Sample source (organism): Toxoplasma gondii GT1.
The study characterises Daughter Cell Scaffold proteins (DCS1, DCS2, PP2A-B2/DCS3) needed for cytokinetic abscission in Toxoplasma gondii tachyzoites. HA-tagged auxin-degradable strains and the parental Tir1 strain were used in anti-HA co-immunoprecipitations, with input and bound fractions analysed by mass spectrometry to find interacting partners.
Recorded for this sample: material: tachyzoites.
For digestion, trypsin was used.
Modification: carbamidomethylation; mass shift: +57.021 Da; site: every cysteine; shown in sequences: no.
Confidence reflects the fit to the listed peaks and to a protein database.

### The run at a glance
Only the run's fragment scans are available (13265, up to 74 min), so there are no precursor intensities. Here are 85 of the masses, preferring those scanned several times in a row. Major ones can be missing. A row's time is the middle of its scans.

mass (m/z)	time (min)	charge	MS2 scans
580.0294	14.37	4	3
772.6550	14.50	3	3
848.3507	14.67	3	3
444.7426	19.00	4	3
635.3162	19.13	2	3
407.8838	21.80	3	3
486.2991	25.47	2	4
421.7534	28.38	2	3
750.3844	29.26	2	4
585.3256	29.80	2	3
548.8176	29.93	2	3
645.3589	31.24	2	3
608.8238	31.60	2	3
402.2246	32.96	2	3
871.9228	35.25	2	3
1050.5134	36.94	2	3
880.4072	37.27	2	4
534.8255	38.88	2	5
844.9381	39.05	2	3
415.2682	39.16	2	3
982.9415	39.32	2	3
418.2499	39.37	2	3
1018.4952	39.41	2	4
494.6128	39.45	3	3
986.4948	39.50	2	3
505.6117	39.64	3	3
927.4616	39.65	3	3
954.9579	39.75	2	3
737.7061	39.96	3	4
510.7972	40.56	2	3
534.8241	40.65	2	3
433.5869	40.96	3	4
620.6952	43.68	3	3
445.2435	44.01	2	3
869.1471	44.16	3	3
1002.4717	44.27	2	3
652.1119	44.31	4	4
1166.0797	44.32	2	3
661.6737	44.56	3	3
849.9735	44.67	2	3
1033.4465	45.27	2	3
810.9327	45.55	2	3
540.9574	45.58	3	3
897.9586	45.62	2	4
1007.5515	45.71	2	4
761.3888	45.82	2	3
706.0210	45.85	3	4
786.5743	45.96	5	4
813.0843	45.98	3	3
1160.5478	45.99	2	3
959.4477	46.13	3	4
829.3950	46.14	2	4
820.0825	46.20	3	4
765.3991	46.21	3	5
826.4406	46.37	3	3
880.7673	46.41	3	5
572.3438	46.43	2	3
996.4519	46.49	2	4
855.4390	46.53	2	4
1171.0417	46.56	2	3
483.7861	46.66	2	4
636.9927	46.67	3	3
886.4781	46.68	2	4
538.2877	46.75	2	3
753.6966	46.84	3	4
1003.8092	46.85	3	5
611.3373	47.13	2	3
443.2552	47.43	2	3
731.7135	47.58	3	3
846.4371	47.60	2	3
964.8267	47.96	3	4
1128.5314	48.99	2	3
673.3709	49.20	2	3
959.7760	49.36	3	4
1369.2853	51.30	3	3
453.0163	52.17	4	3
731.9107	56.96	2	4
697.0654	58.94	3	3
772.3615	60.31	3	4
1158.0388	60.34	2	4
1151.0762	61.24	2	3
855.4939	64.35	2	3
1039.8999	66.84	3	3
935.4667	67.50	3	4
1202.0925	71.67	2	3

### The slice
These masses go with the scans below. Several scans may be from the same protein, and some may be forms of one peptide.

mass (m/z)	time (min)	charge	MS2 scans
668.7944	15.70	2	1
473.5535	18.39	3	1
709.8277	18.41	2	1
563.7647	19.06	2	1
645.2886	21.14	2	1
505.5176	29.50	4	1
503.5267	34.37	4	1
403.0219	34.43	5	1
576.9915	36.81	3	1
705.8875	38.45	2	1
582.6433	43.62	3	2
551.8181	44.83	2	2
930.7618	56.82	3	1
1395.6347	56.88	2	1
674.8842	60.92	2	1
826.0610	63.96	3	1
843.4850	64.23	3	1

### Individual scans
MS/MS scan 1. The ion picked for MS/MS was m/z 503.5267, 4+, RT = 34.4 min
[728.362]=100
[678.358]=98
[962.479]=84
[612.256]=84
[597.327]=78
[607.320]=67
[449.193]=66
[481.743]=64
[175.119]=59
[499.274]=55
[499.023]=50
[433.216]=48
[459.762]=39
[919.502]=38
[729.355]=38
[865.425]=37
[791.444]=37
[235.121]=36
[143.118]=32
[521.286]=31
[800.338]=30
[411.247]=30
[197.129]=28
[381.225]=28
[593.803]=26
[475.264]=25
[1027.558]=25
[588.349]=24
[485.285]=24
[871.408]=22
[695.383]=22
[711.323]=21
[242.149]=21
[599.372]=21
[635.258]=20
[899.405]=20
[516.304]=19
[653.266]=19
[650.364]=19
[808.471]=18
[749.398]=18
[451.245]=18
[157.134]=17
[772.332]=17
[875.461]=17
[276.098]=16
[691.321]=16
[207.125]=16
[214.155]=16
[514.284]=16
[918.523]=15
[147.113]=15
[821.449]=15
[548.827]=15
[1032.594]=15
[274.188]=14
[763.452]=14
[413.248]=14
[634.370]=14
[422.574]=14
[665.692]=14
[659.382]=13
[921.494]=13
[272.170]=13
Explained peaks: {"175.119": "y1+", "274.188": "y2+", "411.247": "y3+", "597.327": "y4+", "728.362": "y5+", "865.425": "y6+", "433.216": "y6++", "962.479": "y7+", "481.743": "y7++", "242.149": "b2+", "695.383": "b6+", "808.471": "b7+", "593.803": "y9-NH3++", "381.225": "b3-NH3+", "607.320": "b5-NH3+", "678.358": "b6-NH3+", "791.444": "b7-NH3+", "918.523": "b8-H2O+", "919.502": "b8-NH3+", "459.762": "b8-H2O++", "1032.594": "b9-NH3+", "516.304": "b9-H2O++", "214.155": "a2+", "499.023": "p-H2O++++", "499.274": "p-NH3++++", "207.125": "internal-PH-CO", "235.121": "internal-PH"}
Best match: QLRPEALQLPHMWHVR
Estimated confidence: 0.99
Lower-ranked matches: none in contention

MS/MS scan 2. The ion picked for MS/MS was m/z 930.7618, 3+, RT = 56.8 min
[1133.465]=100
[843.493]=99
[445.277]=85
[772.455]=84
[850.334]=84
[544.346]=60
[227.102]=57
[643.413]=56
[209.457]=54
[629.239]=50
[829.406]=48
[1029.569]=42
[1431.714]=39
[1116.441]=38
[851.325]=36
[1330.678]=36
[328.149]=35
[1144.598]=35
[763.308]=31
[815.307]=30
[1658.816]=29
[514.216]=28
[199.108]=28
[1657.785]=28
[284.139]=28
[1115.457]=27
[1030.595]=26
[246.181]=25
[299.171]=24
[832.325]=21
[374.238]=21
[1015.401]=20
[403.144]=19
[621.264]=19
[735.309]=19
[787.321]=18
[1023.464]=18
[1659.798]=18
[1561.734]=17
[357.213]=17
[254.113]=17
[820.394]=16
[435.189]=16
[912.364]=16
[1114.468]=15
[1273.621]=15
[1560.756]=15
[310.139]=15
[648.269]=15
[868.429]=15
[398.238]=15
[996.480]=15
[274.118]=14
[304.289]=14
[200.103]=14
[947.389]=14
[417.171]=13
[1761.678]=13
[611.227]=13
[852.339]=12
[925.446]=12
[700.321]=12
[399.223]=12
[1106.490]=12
Explained peaks: {"246.181": "y2+", "374.238": "y3+", "445.277": "y4+", "544.346": "y5+", "643.413": "y6+", "772.455": "y7+", "843.493": "y8+", "1029.569": "y9+", "1144.598": "y10+", "1330.678": "y12+", "1431.714": "y13+", "1560.756": "y14+", "1657.785": "y15+", "829.406": "y15++", "435.189": "b4+", "621.264": "b5+", "735.309": "b6+", "850.334": "b7+", "947.389": "b8+", "1133.465": "b9+", "1761.678": "b15+", "357.213": "y3-NH3+", "820.394": "y15-H2O++", "254.113": "b3-H2O+", "417.171": "b4-H2O+", "832.325": "b7-H2O+", "1115.457": "b9-H2O+", "1116.441": "b9-NH3+", "199.108": "internal-PE-CO", "200.103": "internal-AQ", "227.102": "internal-PE", "284.139": "internal-PW", "299.171": "internal-VAQ", "310.139": "internal-PET-H2O", "328.149": "internal-PET", "398.238": "internal-VVAQ", "399.223": "internal-AEVV", "403.144": "internal-TGED", "514.216": "internal-PETGE", "629.239": "internal-PETGED", "763.308": "internal-PSYWND"}
Best match: SPSYWNDPWPETGEDWAEVVAQVK
Estimated confidence: 0.99
Lower-ranked matches: none in contention

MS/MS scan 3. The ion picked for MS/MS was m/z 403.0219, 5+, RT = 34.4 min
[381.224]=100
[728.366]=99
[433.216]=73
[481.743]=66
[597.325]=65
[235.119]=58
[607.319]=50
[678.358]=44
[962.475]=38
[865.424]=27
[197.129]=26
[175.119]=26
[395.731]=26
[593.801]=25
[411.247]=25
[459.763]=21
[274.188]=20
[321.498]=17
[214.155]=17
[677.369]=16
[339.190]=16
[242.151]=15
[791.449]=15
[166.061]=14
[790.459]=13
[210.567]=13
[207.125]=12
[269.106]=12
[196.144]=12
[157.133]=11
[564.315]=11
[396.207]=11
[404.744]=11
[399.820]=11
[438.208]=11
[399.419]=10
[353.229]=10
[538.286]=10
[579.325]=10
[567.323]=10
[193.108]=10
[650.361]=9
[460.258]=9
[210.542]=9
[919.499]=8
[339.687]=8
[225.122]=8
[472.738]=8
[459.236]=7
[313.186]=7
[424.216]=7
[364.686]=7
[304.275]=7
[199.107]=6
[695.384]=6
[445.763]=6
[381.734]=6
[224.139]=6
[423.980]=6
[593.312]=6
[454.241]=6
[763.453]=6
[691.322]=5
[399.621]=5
The same neutral mass as scan 1, in a different charge state and at about the same time. The peaks in common include scan 1's y2+, y3+, y4+, y5+, y6+, y6++, y7+ and y7++.
Explained peaks: {"175.119": "y1+", "274.188": "y2+", "411.247": "y3+", "597.325": "y4+", "728.366": "y5+", "364.686": "y5++", "865.424": "y6+", "433.216": "y6++", "962.475": "y7+", "481.743": "y7++", "321.498": "y7+++", "538.286": "y8++", "242.151": "b2+", "695.384": "b6+", "593.801": "y9-NH3++", "224.139": "b2-H2O+", "225.122": "b2-NH3+", "381.224": "b3-NH3+", "607.319": "b5-NH3+", "677.369": "b6-H2O+", "678.358": "b6-NH3+", "339.190": "b6-H2O++", "790.459": "b7-H2O+", "791.449": "b7-NH3+", "395.731": "b7-H2O++", "919.499": "b8-NH3+", "459.763": "b8-H2O++", "460.258": "b8-NH3++", "214.155": "a2+", "399.419": "p-H2O^5", "399.621": "p-NH3^5", "207.125": "internal-PH-CO", "235.119": "internal-PH", "269.106": "internal-HM", "313.186": "internal-ALQ", "454.241": "internal-RPEA", "399.820": "p-NH3^5 M+1"}
Best match: QLRPEALQLPHMWHVR
Estimated confidence: 0.99
Lower-ranked matches: none in contention

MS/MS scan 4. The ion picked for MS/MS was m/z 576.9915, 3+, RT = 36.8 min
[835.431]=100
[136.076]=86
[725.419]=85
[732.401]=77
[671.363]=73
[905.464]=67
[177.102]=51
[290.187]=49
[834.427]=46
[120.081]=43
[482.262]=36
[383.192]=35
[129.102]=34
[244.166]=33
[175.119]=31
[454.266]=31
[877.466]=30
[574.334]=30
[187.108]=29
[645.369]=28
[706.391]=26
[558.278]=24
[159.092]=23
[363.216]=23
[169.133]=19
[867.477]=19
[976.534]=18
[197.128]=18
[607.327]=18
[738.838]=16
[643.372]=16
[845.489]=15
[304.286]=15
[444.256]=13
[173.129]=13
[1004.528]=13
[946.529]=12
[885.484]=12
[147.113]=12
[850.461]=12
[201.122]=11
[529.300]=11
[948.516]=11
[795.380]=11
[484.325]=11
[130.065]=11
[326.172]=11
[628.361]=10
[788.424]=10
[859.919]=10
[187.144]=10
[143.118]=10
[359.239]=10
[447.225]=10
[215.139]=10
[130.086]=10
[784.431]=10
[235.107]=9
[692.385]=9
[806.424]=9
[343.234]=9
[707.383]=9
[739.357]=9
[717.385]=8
Explained peaks: {"147.113": "y1+", "244.166": "y2+", "343.234": "y3+", "529.300": "y5+", "628.361": "y6+", "725.419": "y7+", "363.216": "y7++", "558.278": "b5+", "671.363": "b6+", "834.427": "b7+", "905.464": "b8+", "1004.528": "b9+", "129.102": "y1-H2O+", "130.086": "y1-NH3+", "643.372": "a6+", "877.466": "a8+", "976.534": "a9+", "326.172": "internal-PVE", "383.192": "internal-PVEG", "482.262": "internal-PVEGV", "136.076": "imm Y", "159.092": "imm W"}
Best match: RAWSGIYAVPVEGVPK
Estimated confidence: 0.90
Lower-ranked matches: none in contention

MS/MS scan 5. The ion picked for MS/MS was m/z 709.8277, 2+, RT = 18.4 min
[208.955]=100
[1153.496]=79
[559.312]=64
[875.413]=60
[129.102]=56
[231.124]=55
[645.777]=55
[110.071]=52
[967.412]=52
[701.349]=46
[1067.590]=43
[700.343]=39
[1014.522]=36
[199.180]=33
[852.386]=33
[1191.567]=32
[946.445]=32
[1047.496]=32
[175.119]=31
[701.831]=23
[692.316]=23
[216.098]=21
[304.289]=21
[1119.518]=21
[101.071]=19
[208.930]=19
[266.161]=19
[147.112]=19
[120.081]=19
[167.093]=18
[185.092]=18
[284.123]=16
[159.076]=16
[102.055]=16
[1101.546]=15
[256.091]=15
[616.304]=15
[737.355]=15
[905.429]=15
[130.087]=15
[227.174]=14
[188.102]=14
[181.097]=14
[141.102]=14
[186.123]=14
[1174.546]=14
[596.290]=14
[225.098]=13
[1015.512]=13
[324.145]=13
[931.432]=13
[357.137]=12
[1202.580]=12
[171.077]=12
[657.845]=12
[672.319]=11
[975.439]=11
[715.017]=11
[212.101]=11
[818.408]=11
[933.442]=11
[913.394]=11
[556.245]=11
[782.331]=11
Explained peaks: {"175.119": "y1+", "737.355": "y6+", "852.386": "y7+", "967.412": "y8+", "1153.496": "y9+", "645.777": "y10++", "266.161": "b2+", "110.071": "imm H"}
Best match: KHWN[Deamidated]DTTSICR
Estimated confidence: 0.99
Lower-ranked matches: none in contention

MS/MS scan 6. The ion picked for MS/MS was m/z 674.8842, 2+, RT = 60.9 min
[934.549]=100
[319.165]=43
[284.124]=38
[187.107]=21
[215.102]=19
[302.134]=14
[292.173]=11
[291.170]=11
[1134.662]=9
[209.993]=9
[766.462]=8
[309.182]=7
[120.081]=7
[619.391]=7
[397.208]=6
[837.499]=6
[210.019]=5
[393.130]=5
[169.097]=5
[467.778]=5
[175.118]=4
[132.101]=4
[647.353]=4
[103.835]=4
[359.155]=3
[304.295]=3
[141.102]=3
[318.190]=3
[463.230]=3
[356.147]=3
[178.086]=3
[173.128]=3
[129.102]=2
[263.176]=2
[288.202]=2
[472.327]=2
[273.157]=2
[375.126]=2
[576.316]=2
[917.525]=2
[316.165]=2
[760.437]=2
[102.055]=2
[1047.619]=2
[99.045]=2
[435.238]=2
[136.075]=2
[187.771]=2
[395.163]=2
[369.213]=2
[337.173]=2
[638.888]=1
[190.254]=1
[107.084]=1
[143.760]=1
Explained peaks: {"175.118": "y1+", "288.202": "y2+", "472.327": "y4+", "619.391": "y5+", "766.462": "y6+", "837.499": "y7+", "934.549": "y8+", "467.778": "y8++", "1134.662": "y10+", "215.102": "b2+", "302.134": "b3+", "917.525": "y8-NH3+", "284.124": "b3-H2O+", "397.208": "b4-H2O+", "187.107": "a2+", "141.102": "internal-PA-CO", "169.097": "internal-PA", "316.165": "internal-PAF", "369.213": "internal-SIPA", "463.230": "internal-PAFF", "576.316": "internal-PAFFL", "647.353": "internal-PAFFLA", "120.081": "imm F"}
Best match: DVSIPAFFLALR
Estimated confidence: 0.99
Lower-ranked matches: none in contention

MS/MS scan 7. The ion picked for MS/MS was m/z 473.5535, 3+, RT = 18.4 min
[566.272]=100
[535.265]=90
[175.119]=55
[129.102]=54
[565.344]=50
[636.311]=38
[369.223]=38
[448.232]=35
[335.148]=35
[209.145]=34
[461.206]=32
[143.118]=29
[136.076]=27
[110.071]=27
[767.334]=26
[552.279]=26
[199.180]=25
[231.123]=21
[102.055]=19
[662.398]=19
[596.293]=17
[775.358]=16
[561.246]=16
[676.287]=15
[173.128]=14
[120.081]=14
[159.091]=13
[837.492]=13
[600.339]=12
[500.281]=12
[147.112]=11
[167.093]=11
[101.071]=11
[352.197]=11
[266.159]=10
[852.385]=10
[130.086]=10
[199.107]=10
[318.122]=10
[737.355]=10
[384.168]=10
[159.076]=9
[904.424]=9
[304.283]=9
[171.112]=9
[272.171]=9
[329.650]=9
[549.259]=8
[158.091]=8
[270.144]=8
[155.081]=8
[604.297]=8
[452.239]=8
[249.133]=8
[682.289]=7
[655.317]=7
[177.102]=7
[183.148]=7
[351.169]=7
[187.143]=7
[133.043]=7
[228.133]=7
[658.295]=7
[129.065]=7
Same neutral mass as scan 5, in a different charge state and at about the same time. The peaks in common include scan 5's b2+, y1+, y6+ and y7+.
Explained peaks: {"175.119": "y1+", "335.148": "y2+", "448.232": "y3+", "535.265": "y4+", "636.311": "y5+", "737.355": "y6+", "852.385": "y7+", "266.159": "b2+", "452.239": "b3+", "682.289": "b5+", "158.091": "y1-NH3+", "318.122": "y2-NH3+", "249.133": "b2-NH3+", "549.259": "b4-H2O+", "110.071": "imm H", "133.043": "imm C(cam)", "159.091": "imm W"}
Best match: KHWN[Deamidated]DTTSICR
Estimated confidence: 0.98
Lower-ranked matches: none in contention

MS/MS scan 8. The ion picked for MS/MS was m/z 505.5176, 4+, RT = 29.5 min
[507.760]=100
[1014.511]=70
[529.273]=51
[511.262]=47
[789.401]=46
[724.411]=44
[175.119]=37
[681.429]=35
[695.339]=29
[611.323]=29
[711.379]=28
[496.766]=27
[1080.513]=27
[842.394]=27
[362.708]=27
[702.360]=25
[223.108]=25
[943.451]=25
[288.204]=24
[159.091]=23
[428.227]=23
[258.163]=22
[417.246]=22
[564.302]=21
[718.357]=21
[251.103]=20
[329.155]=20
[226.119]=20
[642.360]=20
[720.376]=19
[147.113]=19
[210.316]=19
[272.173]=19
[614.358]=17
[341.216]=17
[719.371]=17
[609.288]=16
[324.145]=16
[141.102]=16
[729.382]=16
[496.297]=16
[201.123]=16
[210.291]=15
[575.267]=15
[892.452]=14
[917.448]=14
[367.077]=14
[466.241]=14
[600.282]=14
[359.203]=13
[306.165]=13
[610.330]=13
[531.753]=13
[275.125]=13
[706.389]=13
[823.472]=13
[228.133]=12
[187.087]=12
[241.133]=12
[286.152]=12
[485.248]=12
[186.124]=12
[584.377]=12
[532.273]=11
Explained peaks: {"175.119": "y1+", "466.241": "y3+", "702.360": "y5+", "789.401": "y6+", "917.448": "y7+", "1014.511": "y8+", "507.760": "y8++", "564.302": "y9++", "329.155": "b3+", "428.227": "b4+", "529.273": "b5+", "642.360": "b6+", "729.382": "b7+", "892.452": "b8+", "286.152": "y2-NH3+", "511.262": "b5-H2O+", "711.379": "b7-H2O+", "614.358": "a6+"}
Best match: RGDVTLSYLPQSHVYQR
Estimated confidence: 0.99
Lower-ranked matches: none in contention

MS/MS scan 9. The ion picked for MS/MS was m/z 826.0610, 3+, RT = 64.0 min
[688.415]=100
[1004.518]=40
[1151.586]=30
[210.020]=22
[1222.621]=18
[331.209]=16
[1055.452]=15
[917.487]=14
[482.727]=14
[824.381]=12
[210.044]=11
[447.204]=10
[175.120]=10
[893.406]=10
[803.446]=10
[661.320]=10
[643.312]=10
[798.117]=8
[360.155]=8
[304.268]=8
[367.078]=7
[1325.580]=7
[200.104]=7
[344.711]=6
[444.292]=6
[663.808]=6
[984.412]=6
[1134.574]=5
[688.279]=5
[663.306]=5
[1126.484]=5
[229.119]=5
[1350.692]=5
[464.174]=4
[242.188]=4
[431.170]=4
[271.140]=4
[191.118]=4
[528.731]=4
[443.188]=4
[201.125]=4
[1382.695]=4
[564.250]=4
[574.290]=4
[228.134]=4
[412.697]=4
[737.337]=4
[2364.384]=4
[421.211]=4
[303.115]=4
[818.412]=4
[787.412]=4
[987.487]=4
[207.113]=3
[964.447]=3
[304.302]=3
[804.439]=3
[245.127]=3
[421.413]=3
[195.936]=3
Explained peaks: {"175.120": "y1+", "331.209": "y3+", "444.292": "y4+", "688.415": "y6+", "344.711": "y6++", "803.446": "y7+", "917.487": "y8+", "1004.518": "y9+", "1151.586": "y10+", "1222.621": "y11+", "1350.692": "y12+", "661.320": "b6+", "824.381": "b7+", "984.412": "b8+", "1055.452": "b9+", "1126.484": "b10+", "1325.580": "b12+", "987.487": "y9-NH3+", "1134.574": "y10-NH3+", "643.312": "b6-H2O+", "200.104": "internal-AQ", "245.127": "internal-PF", "271.140": "internal-AAQ", "303.115": "internal-CAA", "360.155": "internal-PFD", "431.170": "internal-CAAQ", "574.290": "internal-PFDTL"}
Best match: SPFDTLYCAAQAFSNDPFLGVR
Estimated confidence: 0.99
Lower-ranked matches: none in contention

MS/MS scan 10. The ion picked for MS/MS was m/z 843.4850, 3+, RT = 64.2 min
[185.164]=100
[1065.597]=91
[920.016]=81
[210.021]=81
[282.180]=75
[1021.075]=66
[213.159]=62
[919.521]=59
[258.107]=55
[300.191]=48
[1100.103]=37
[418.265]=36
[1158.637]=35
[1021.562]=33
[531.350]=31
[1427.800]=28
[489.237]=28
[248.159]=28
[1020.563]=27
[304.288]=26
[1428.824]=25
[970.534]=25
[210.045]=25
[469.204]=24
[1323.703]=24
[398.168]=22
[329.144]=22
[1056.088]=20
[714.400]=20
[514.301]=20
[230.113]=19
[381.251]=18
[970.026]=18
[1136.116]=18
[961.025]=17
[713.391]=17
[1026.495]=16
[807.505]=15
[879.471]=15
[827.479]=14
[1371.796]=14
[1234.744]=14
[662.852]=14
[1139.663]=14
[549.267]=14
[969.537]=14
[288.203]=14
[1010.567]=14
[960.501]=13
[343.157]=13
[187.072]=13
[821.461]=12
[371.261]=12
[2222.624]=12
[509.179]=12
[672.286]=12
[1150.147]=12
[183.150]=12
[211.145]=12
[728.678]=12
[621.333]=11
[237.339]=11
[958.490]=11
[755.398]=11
Explained peaks: {"248.159": "y2+", "418.265": "y4+", "531.350": "y5+", "807.505": "y7+", "1427.800": "y13+", "1065.597": "y19++", "213.159": "b2+", "300.191": "b3+", "1158.637": "b11+", "1056.088": "b19++", "1150.147": "y21-NH3++", "282.180": "b3-H2O+", "381.251": "b4-H2O+", "970.534": "b9-H2O+", "185.164": "a2+", "489.237": "internal-PLYD"}
Best match: IVSVPLYDTLGHEALLYIIGLTK
Estimated confidence: 0.90
Lower-ranked matches: none in contention

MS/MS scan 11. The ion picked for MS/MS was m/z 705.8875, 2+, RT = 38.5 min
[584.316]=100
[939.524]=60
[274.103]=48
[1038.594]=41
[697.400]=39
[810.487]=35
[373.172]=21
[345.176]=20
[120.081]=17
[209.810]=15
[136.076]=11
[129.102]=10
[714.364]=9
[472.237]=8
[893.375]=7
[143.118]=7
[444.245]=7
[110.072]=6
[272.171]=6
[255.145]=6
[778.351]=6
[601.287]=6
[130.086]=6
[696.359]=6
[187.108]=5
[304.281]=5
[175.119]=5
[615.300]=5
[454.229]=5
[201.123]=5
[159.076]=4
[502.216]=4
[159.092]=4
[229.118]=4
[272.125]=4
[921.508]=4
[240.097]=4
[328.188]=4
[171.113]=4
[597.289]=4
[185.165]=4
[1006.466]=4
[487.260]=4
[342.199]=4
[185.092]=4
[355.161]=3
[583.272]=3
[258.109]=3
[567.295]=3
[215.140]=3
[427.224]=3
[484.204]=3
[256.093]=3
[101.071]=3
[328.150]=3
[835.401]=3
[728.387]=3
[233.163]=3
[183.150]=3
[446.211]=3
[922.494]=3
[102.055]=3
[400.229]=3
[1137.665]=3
Explained peaks: {"175.119": "y1+", "272.171": "y2+", "400.229": "y4+", "487.260": "y5+", "584.316": "y6+", "697.400": "y7+", "810.487": "y8+", "939.524": "y9+", "1038.594": "y10+", "1137.665": "y11+", "159.076": "b2+", "274.103": "b3+", "373.172": "b4+", "472.237": "b5+", "601.287": "b6+", "714.364": "b7+", "255.145": "y2-NH3+", "921.508": "y9-H2O+", "922.494": "y9-NH3+", "256.093": "b3-H2O+", "355.161": "b4-H2O+", "454.229": "b5-H2O+", "583.272": "b6-H2O+", "696.359": "b7-H2O+", "345.176": "a4+", "444.245": "a5+", "185.092": "internal-PS", "201.123": "internal-VE-CO", "229.118": "internal-VE", "272.125": "internal-GDV", "328.188": "internal-VVE", "342.199": "internal-VEL", "102.055": "imm E"}
Best match: TGDVVELLPSGAPR
Estimated confidence: 0.99
Lower-ranked matches: none in contention

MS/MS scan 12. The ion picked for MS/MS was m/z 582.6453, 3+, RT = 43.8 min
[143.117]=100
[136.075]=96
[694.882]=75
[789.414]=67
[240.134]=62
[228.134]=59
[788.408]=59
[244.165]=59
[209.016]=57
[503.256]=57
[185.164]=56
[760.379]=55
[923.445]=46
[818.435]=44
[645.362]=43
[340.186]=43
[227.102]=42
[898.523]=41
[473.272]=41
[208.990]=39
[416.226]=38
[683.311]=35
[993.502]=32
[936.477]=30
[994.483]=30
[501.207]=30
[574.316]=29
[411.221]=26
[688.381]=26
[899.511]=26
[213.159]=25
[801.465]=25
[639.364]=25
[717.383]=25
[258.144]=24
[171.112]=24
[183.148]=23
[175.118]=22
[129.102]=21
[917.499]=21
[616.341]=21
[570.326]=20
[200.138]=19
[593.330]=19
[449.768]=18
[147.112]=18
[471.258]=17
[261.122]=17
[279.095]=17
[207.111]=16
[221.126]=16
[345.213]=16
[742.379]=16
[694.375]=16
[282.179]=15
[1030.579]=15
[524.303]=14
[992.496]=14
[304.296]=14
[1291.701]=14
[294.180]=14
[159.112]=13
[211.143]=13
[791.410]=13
Explained peaks: {"147.112": "y1+", "244.165": "y2+", "345.213": "y3+", "473.272": "y5+", "574.316": "y6+", "645.362": "y7+", "760.379": "y8+", "923.445": "y9+", "994.483": "y10+", "213.159": "b2+", "639.364": "b6+", "129.102": "y1-H2O+", "228.134": "y5-H2O++", "742.379": "y8-H2O+", "282.179": "b3-H2O+", "185.164": "a2+", "340.186": "internal-LPE", "411.221": "internal-PELA", "136.075": "imm Y"}
Best match: IVSLPELAYDATGATPK
Estimated confidence: 0.90
Lower-ranked matches: none in contention
Likely interfering peptide: HSEFISFPIELAVEK, 3+, precursor 582.64. Ions: b4+ 501.207, y6+ 688.381, y7+ 801.465, y8+ 898.523

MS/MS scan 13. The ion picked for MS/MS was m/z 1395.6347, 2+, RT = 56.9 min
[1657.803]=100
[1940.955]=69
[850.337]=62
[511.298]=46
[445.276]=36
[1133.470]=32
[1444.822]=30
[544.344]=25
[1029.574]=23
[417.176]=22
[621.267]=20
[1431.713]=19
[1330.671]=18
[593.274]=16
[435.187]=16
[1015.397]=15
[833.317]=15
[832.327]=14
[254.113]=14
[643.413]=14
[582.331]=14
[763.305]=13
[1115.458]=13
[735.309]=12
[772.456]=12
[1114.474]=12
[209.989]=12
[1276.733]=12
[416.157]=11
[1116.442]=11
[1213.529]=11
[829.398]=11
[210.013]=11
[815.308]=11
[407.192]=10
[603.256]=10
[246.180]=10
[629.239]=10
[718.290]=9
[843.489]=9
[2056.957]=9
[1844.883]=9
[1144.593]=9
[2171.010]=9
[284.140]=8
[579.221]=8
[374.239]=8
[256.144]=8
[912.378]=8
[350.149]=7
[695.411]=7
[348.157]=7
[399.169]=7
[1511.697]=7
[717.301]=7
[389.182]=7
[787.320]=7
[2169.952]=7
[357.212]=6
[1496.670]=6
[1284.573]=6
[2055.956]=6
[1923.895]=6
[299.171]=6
Same neutral mass as scan 2, at another charge and at about the same time. The peaks in common include scan 2's y7+, y8+, y9+, y10+, y12+, y13+, y15+ and y15++.
Explained peaks: {"246.180": "y2+", "374.239": "y3+", "445.276": "y4+", "544.344": "y5+", "643.413": "y6+", "772.456": "y7+", "843.489": "y8+", "1029.574": "y9+", "1144.593": "y10+", "1330.671": "y12+", "1431.713": "y13+", "1657.803": "y15+", "829.398": "y15++", "1940.955": "y17+", "2055.956": "y18+", "435.187": "b4+", "621.267": "b5+", "735.309": "b6+", "850.337": "b7+", "1133.470": "b9+", "357.212": "y3-NH3+", "1923.895": "y17-NH3+", "254.113": "b3-H2O+", "417.176": "b4-H2O+", "603.256": "b5-H2O+", "717.301": "b6-H2O+", "718.290": "b6-NH3+", "832.327": "b7-H2O+", "833.317": "b7-NH3+", "1115.458": "b9-H2O+", "1116.442": "b9-NH3+", "407.192": "a4+", "593.274": "a5+", "256.144": "internal-PW-CO", "284.140": "internal-PW", "299.171": "internal-VAQ", "348.157": "internal-PSY", "350.149": "internal-YW", "399.169": "internal-DPW", "416.157": "internal-WND", "579.221": "internal-YWND", "629.239": "internal-PETGED", "763.305": "internal-PSYWND", "2056.957": "y18+ M+1"}
Best match: SPSYWNDPWPETGEDWAEVVAQVK
Estimated confidence: 0.99
Lower-ranked matches: none in contention

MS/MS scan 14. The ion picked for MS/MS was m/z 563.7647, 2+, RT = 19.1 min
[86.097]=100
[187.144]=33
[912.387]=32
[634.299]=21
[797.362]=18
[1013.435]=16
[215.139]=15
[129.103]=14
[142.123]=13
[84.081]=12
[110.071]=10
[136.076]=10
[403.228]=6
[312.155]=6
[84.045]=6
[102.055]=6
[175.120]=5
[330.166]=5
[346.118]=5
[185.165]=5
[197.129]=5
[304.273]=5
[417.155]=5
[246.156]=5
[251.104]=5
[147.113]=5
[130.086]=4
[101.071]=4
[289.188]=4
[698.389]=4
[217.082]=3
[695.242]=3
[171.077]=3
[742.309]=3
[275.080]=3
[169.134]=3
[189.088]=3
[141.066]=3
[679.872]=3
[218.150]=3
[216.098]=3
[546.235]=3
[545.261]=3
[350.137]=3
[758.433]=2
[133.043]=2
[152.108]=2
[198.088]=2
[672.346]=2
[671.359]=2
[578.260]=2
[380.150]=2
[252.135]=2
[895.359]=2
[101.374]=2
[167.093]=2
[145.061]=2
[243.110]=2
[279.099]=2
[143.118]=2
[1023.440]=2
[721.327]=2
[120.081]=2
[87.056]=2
Explained peaks: {"147.113": "y1+", "218.150": "y2+", "289.188": "y3+", "403.228": "y4+", "634.299": "y6+", "797.362": "y7+", "912.387": "y8+", "1013.435": "y9+", "215.139": "b2+", "330.166": "b3+", "129.103": "y1-H2O+", "130.086": "y1-NH3+", "546.235": "y5-NH3+", "895.359": "y8-NH3+", "197.129": "b2-H2O+", "312.155": "b3-H2O+", "187.144": "a2+", "189.088": "internal-TD-CO", "217.082": "internal-TD", "251.104": "internal-DY-CO", "275.080": "internal-CN", "279.099": "internal-DY", "346.118": "internal-ACN", "350.137": "internal-DYA", "417.155": "internal-ACNA", "84.081": "imm K-NH3", "86.097": "imm L/I", "87.056": "imm N", "133.043": "imm C(cam)", "136.076": "imm Y"}
Best match: ITDYACNAAK
Estimated confidence: 0.99
Lower-ranked matches: none in contention

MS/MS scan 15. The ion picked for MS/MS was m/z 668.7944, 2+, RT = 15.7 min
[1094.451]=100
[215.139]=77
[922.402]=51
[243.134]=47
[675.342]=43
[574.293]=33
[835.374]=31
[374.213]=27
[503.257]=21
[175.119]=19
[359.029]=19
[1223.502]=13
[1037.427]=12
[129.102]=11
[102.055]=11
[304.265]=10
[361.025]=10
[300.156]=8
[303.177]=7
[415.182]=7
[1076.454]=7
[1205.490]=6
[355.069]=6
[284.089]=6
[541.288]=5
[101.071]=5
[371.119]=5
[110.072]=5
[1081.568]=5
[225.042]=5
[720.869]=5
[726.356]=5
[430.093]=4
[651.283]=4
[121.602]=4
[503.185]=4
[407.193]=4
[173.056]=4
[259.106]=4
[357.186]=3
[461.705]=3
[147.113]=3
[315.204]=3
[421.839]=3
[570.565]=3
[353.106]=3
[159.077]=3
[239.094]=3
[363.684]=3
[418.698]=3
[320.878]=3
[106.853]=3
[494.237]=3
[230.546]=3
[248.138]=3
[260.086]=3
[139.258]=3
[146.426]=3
Explained peaks: {"175.119": "y1+", "303.177": "y2+", "374.213": "y3+", "503.257": "y4+", "574.293": "y5+", "675.342": "y6+", "835.374": "y7+", "922.402": "y8+", "461.705": "y8++", "1037.427": "y9+", "1094.451": "y10+", "1223.502": "y11+", "243.134": "b2+", "300.156": "b3+", "415.182": "b4+", "357.186": "y3-NH3+", "1205.490": "y11-H2O+", "215.139": "a2+", "173.056": "internal-GD", "260.086": "internal-GDS", "101.071": "imm Q", "102.055": "imm E"}
Best match: LEGDSCTAEAQR
Estimated confidence: 0.99
Lower-ranked matches: none in contention

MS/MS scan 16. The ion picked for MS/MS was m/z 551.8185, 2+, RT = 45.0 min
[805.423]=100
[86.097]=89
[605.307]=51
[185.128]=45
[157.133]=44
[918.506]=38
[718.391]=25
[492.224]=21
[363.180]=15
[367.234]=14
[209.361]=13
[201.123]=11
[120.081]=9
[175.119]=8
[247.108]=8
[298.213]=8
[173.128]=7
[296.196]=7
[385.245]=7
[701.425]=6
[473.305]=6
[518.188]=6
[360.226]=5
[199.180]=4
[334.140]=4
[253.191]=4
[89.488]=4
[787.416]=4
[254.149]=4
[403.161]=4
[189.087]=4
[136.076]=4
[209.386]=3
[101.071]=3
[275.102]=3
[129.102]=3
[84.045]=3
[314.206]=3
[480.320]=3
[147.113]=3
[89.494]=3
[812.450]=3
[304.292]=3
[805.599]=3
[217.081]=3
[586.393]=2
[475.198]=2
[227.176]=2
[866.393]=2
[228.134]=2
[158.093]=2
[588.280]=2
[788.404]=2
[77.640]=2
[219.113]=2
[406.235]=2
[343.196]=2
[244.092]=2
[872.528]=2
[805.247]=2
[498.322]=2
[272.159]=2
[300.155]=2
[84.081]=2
Explained peaks: {"175.119": "y1+", "363.180": "y3+", "492.224": "y4+", "605.307": "y5+", "718.391": "y6+", "805.423": "y7+", "918.506": "y8+", "185.128": "b2+", "298.213": "b3+", "385.245": "b4+", "158.093": "y1-NH3+", "475.198": "y4-NH3+", "588.280": "y5-NH3+", "787.416": "y7-H2O+", "367.234": "b4-H2O+", "480.320": "b5-H2O+", "157.133": "a2+", "173.128": "internal-IS-CO", "199.180": "internal-LI-CO", "201.123": "internal-IS", "227.176": "internal-LI", "296.196": "internal-LIS-H2O", "300.155": "internal-LEG", "314.206": "internal-LIS", "84.045": "imm E-H2O", "86.097": "imm L/I"}
Best match: ALISILEGMR
Estimated confidence: 0.99
Lower-ranked matches: none in contention

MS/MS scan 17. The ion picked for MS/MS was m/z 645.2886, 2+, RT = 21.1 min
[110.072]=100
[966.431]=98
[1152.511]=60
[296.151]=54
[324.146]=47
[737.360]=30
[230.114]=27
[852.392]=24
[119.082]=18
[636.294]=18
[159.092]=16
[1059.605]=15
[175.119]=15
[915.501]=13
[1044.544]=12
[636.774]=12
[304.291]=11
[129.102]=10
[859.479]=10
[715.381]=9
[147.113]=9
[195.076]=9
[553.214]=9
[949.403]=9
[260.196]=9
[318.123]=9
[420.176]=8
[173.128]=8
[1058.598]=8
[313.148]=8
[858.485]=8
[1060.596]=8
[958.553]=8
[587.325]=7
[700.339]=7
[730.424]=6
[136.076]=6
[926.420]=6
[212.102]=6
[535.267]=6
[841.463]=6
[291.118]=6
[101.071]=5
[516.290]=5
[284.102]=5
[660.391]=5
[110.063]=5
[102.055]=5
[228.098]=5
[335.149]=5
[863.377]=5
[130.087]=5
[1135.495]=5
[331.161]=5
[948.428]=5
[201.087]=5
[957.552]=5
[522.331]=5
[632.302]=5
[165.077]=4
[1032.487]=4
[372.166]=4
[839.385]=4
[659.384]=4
Relative to scan 7, this peptide measures about 129.08 Da lighter. The peaks in common include scan 7's y1+, y2+, y4+, y6+ and y7+. Moved by the same mass: scan 7's b5+ to 553.214 (b4+ here).
Explained peaks: {"175.119": "y1+", "335.149": "y2+", "535.267": "y4+", "737.360": "y6+", "852.392": "y7+", "966.431": "y8+", "1152.511": "y9+", "324.146": "b2+", "553.214": "b4+", "318.123": "y2-NH3+", "948.428": "y8-H2O+", "949.403": "y8-NH3+", "420.176": "b3-H2O+", "296.151": "a2+", "636.774": "p-NH3++", "110.072": "imm H", "159.092": "imm W"}
Best match: HWNDTTSICR
Estimated confidence: 0.99
Lower-ranked matches: none in contention
Likely interfering peptide: TQTVQAHYVLK, 2+, precursor 644.36. Ions: y1+ 147.113, b2+ 230.114, y2+ 260.196, b3+ 331.161, y4+ 522.331, y5+ 659.384, y6+ 730.424, y7+ 858.485, y8+ 957.552, y9+ 1058.598

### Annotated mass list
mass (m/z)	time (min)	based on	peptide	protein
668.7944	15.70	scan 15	LEGDSCTAEAQR	Prenylcysteine lyase domain-containing protein (S7V0I7)
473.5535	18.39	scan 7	KHWN[Deamidated]DTTSICR	Transmembrane protein (A0A125YHJ3)
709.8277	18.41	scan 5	KHWN[Deamidated]DTTSICR	Transmembrane protein (A0A125YHJ3)
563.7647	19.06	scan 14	ITDYACNAAK	AMP-binding enzyme domain-containing protein (S7WH93)
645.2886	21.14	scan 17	HWNDTTSICR	Transmembrane protein (A0A125YHJ3)
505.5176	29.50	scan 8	RGDVTLSYLPQSHVYQR	AMP-binding enzyme domain-containing protein (S7WH93)
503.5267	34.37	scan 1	QLRPEALQLPHMWHVR	Transmembrane protein (A0A125YHJ3)
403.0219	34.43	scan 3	QLRPEALQLPHMWHVR	Transmembrane protein (A0A125YHJ3)
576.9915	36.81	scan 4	RAWSGIYAVPVEGVPK	AMP-binding enzyme domain-containing protein (S7WH93)
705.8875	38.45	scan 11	TGDVVELLPSGAPR	AMP-binding enzyme domain-containing protein (S7WH93)
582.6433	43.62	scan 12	IVSLPELAYDATGATPK	AMP-binding enzyme domain-containing protein (S7WH93)
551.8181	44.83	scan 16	ALISILEGMR	Transmembrane protein (A0A125YHJ3)
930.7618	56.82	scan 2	SPSYWNDPWPETGEDWAEVVAQVK	Transmembrane protein (A0A125YHJ3)
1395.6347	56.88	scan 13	SPSYWNDPWPETGEDWAEVVAQVK	Transmembrane protein (A0A125YHJ3)
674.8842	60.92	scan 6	DVSIPAFFLALR	Prenylcysteine lyase domain-containing protein (S7V0I7)
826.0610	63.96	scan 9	SPFDTLYCAAQAFSNDPFLGVR	AMP-binding enzyme domain-containing protein (S7WH93)
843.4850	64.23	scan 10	IVSVPLYDTLGHEALLYIIGLTK	AMP-binding enzyme domain-containing protein (S7WH93)

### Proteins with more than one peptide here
- Scans 1, 2, 3, 5, 7, 13, 16 and 17: 5 peptides of Transmembrane protein (TGGT1_215980, A0A125YHJ3). These scans cover residues 64-87, 119-134, 160-169 and 175-185 of its 210 residues.
- Scans 4, 8, 9, 10, 11, 12 and 14: 7 peptides of AMP-binding enzyme domain-containing protein (TGGT1_247760, S7WH93). These scans cover residues 22-37, 72-93, 251-283, 398-414, 578-594 and 627-640 of its 793 residues.
- Scans 6 and 15: 2 peptides of Prenylcysteine lyase domain-containing protein (TGGT1_248990, S7V0I7). These scans cover residues 218-229 and 414-425 of its 719 residues.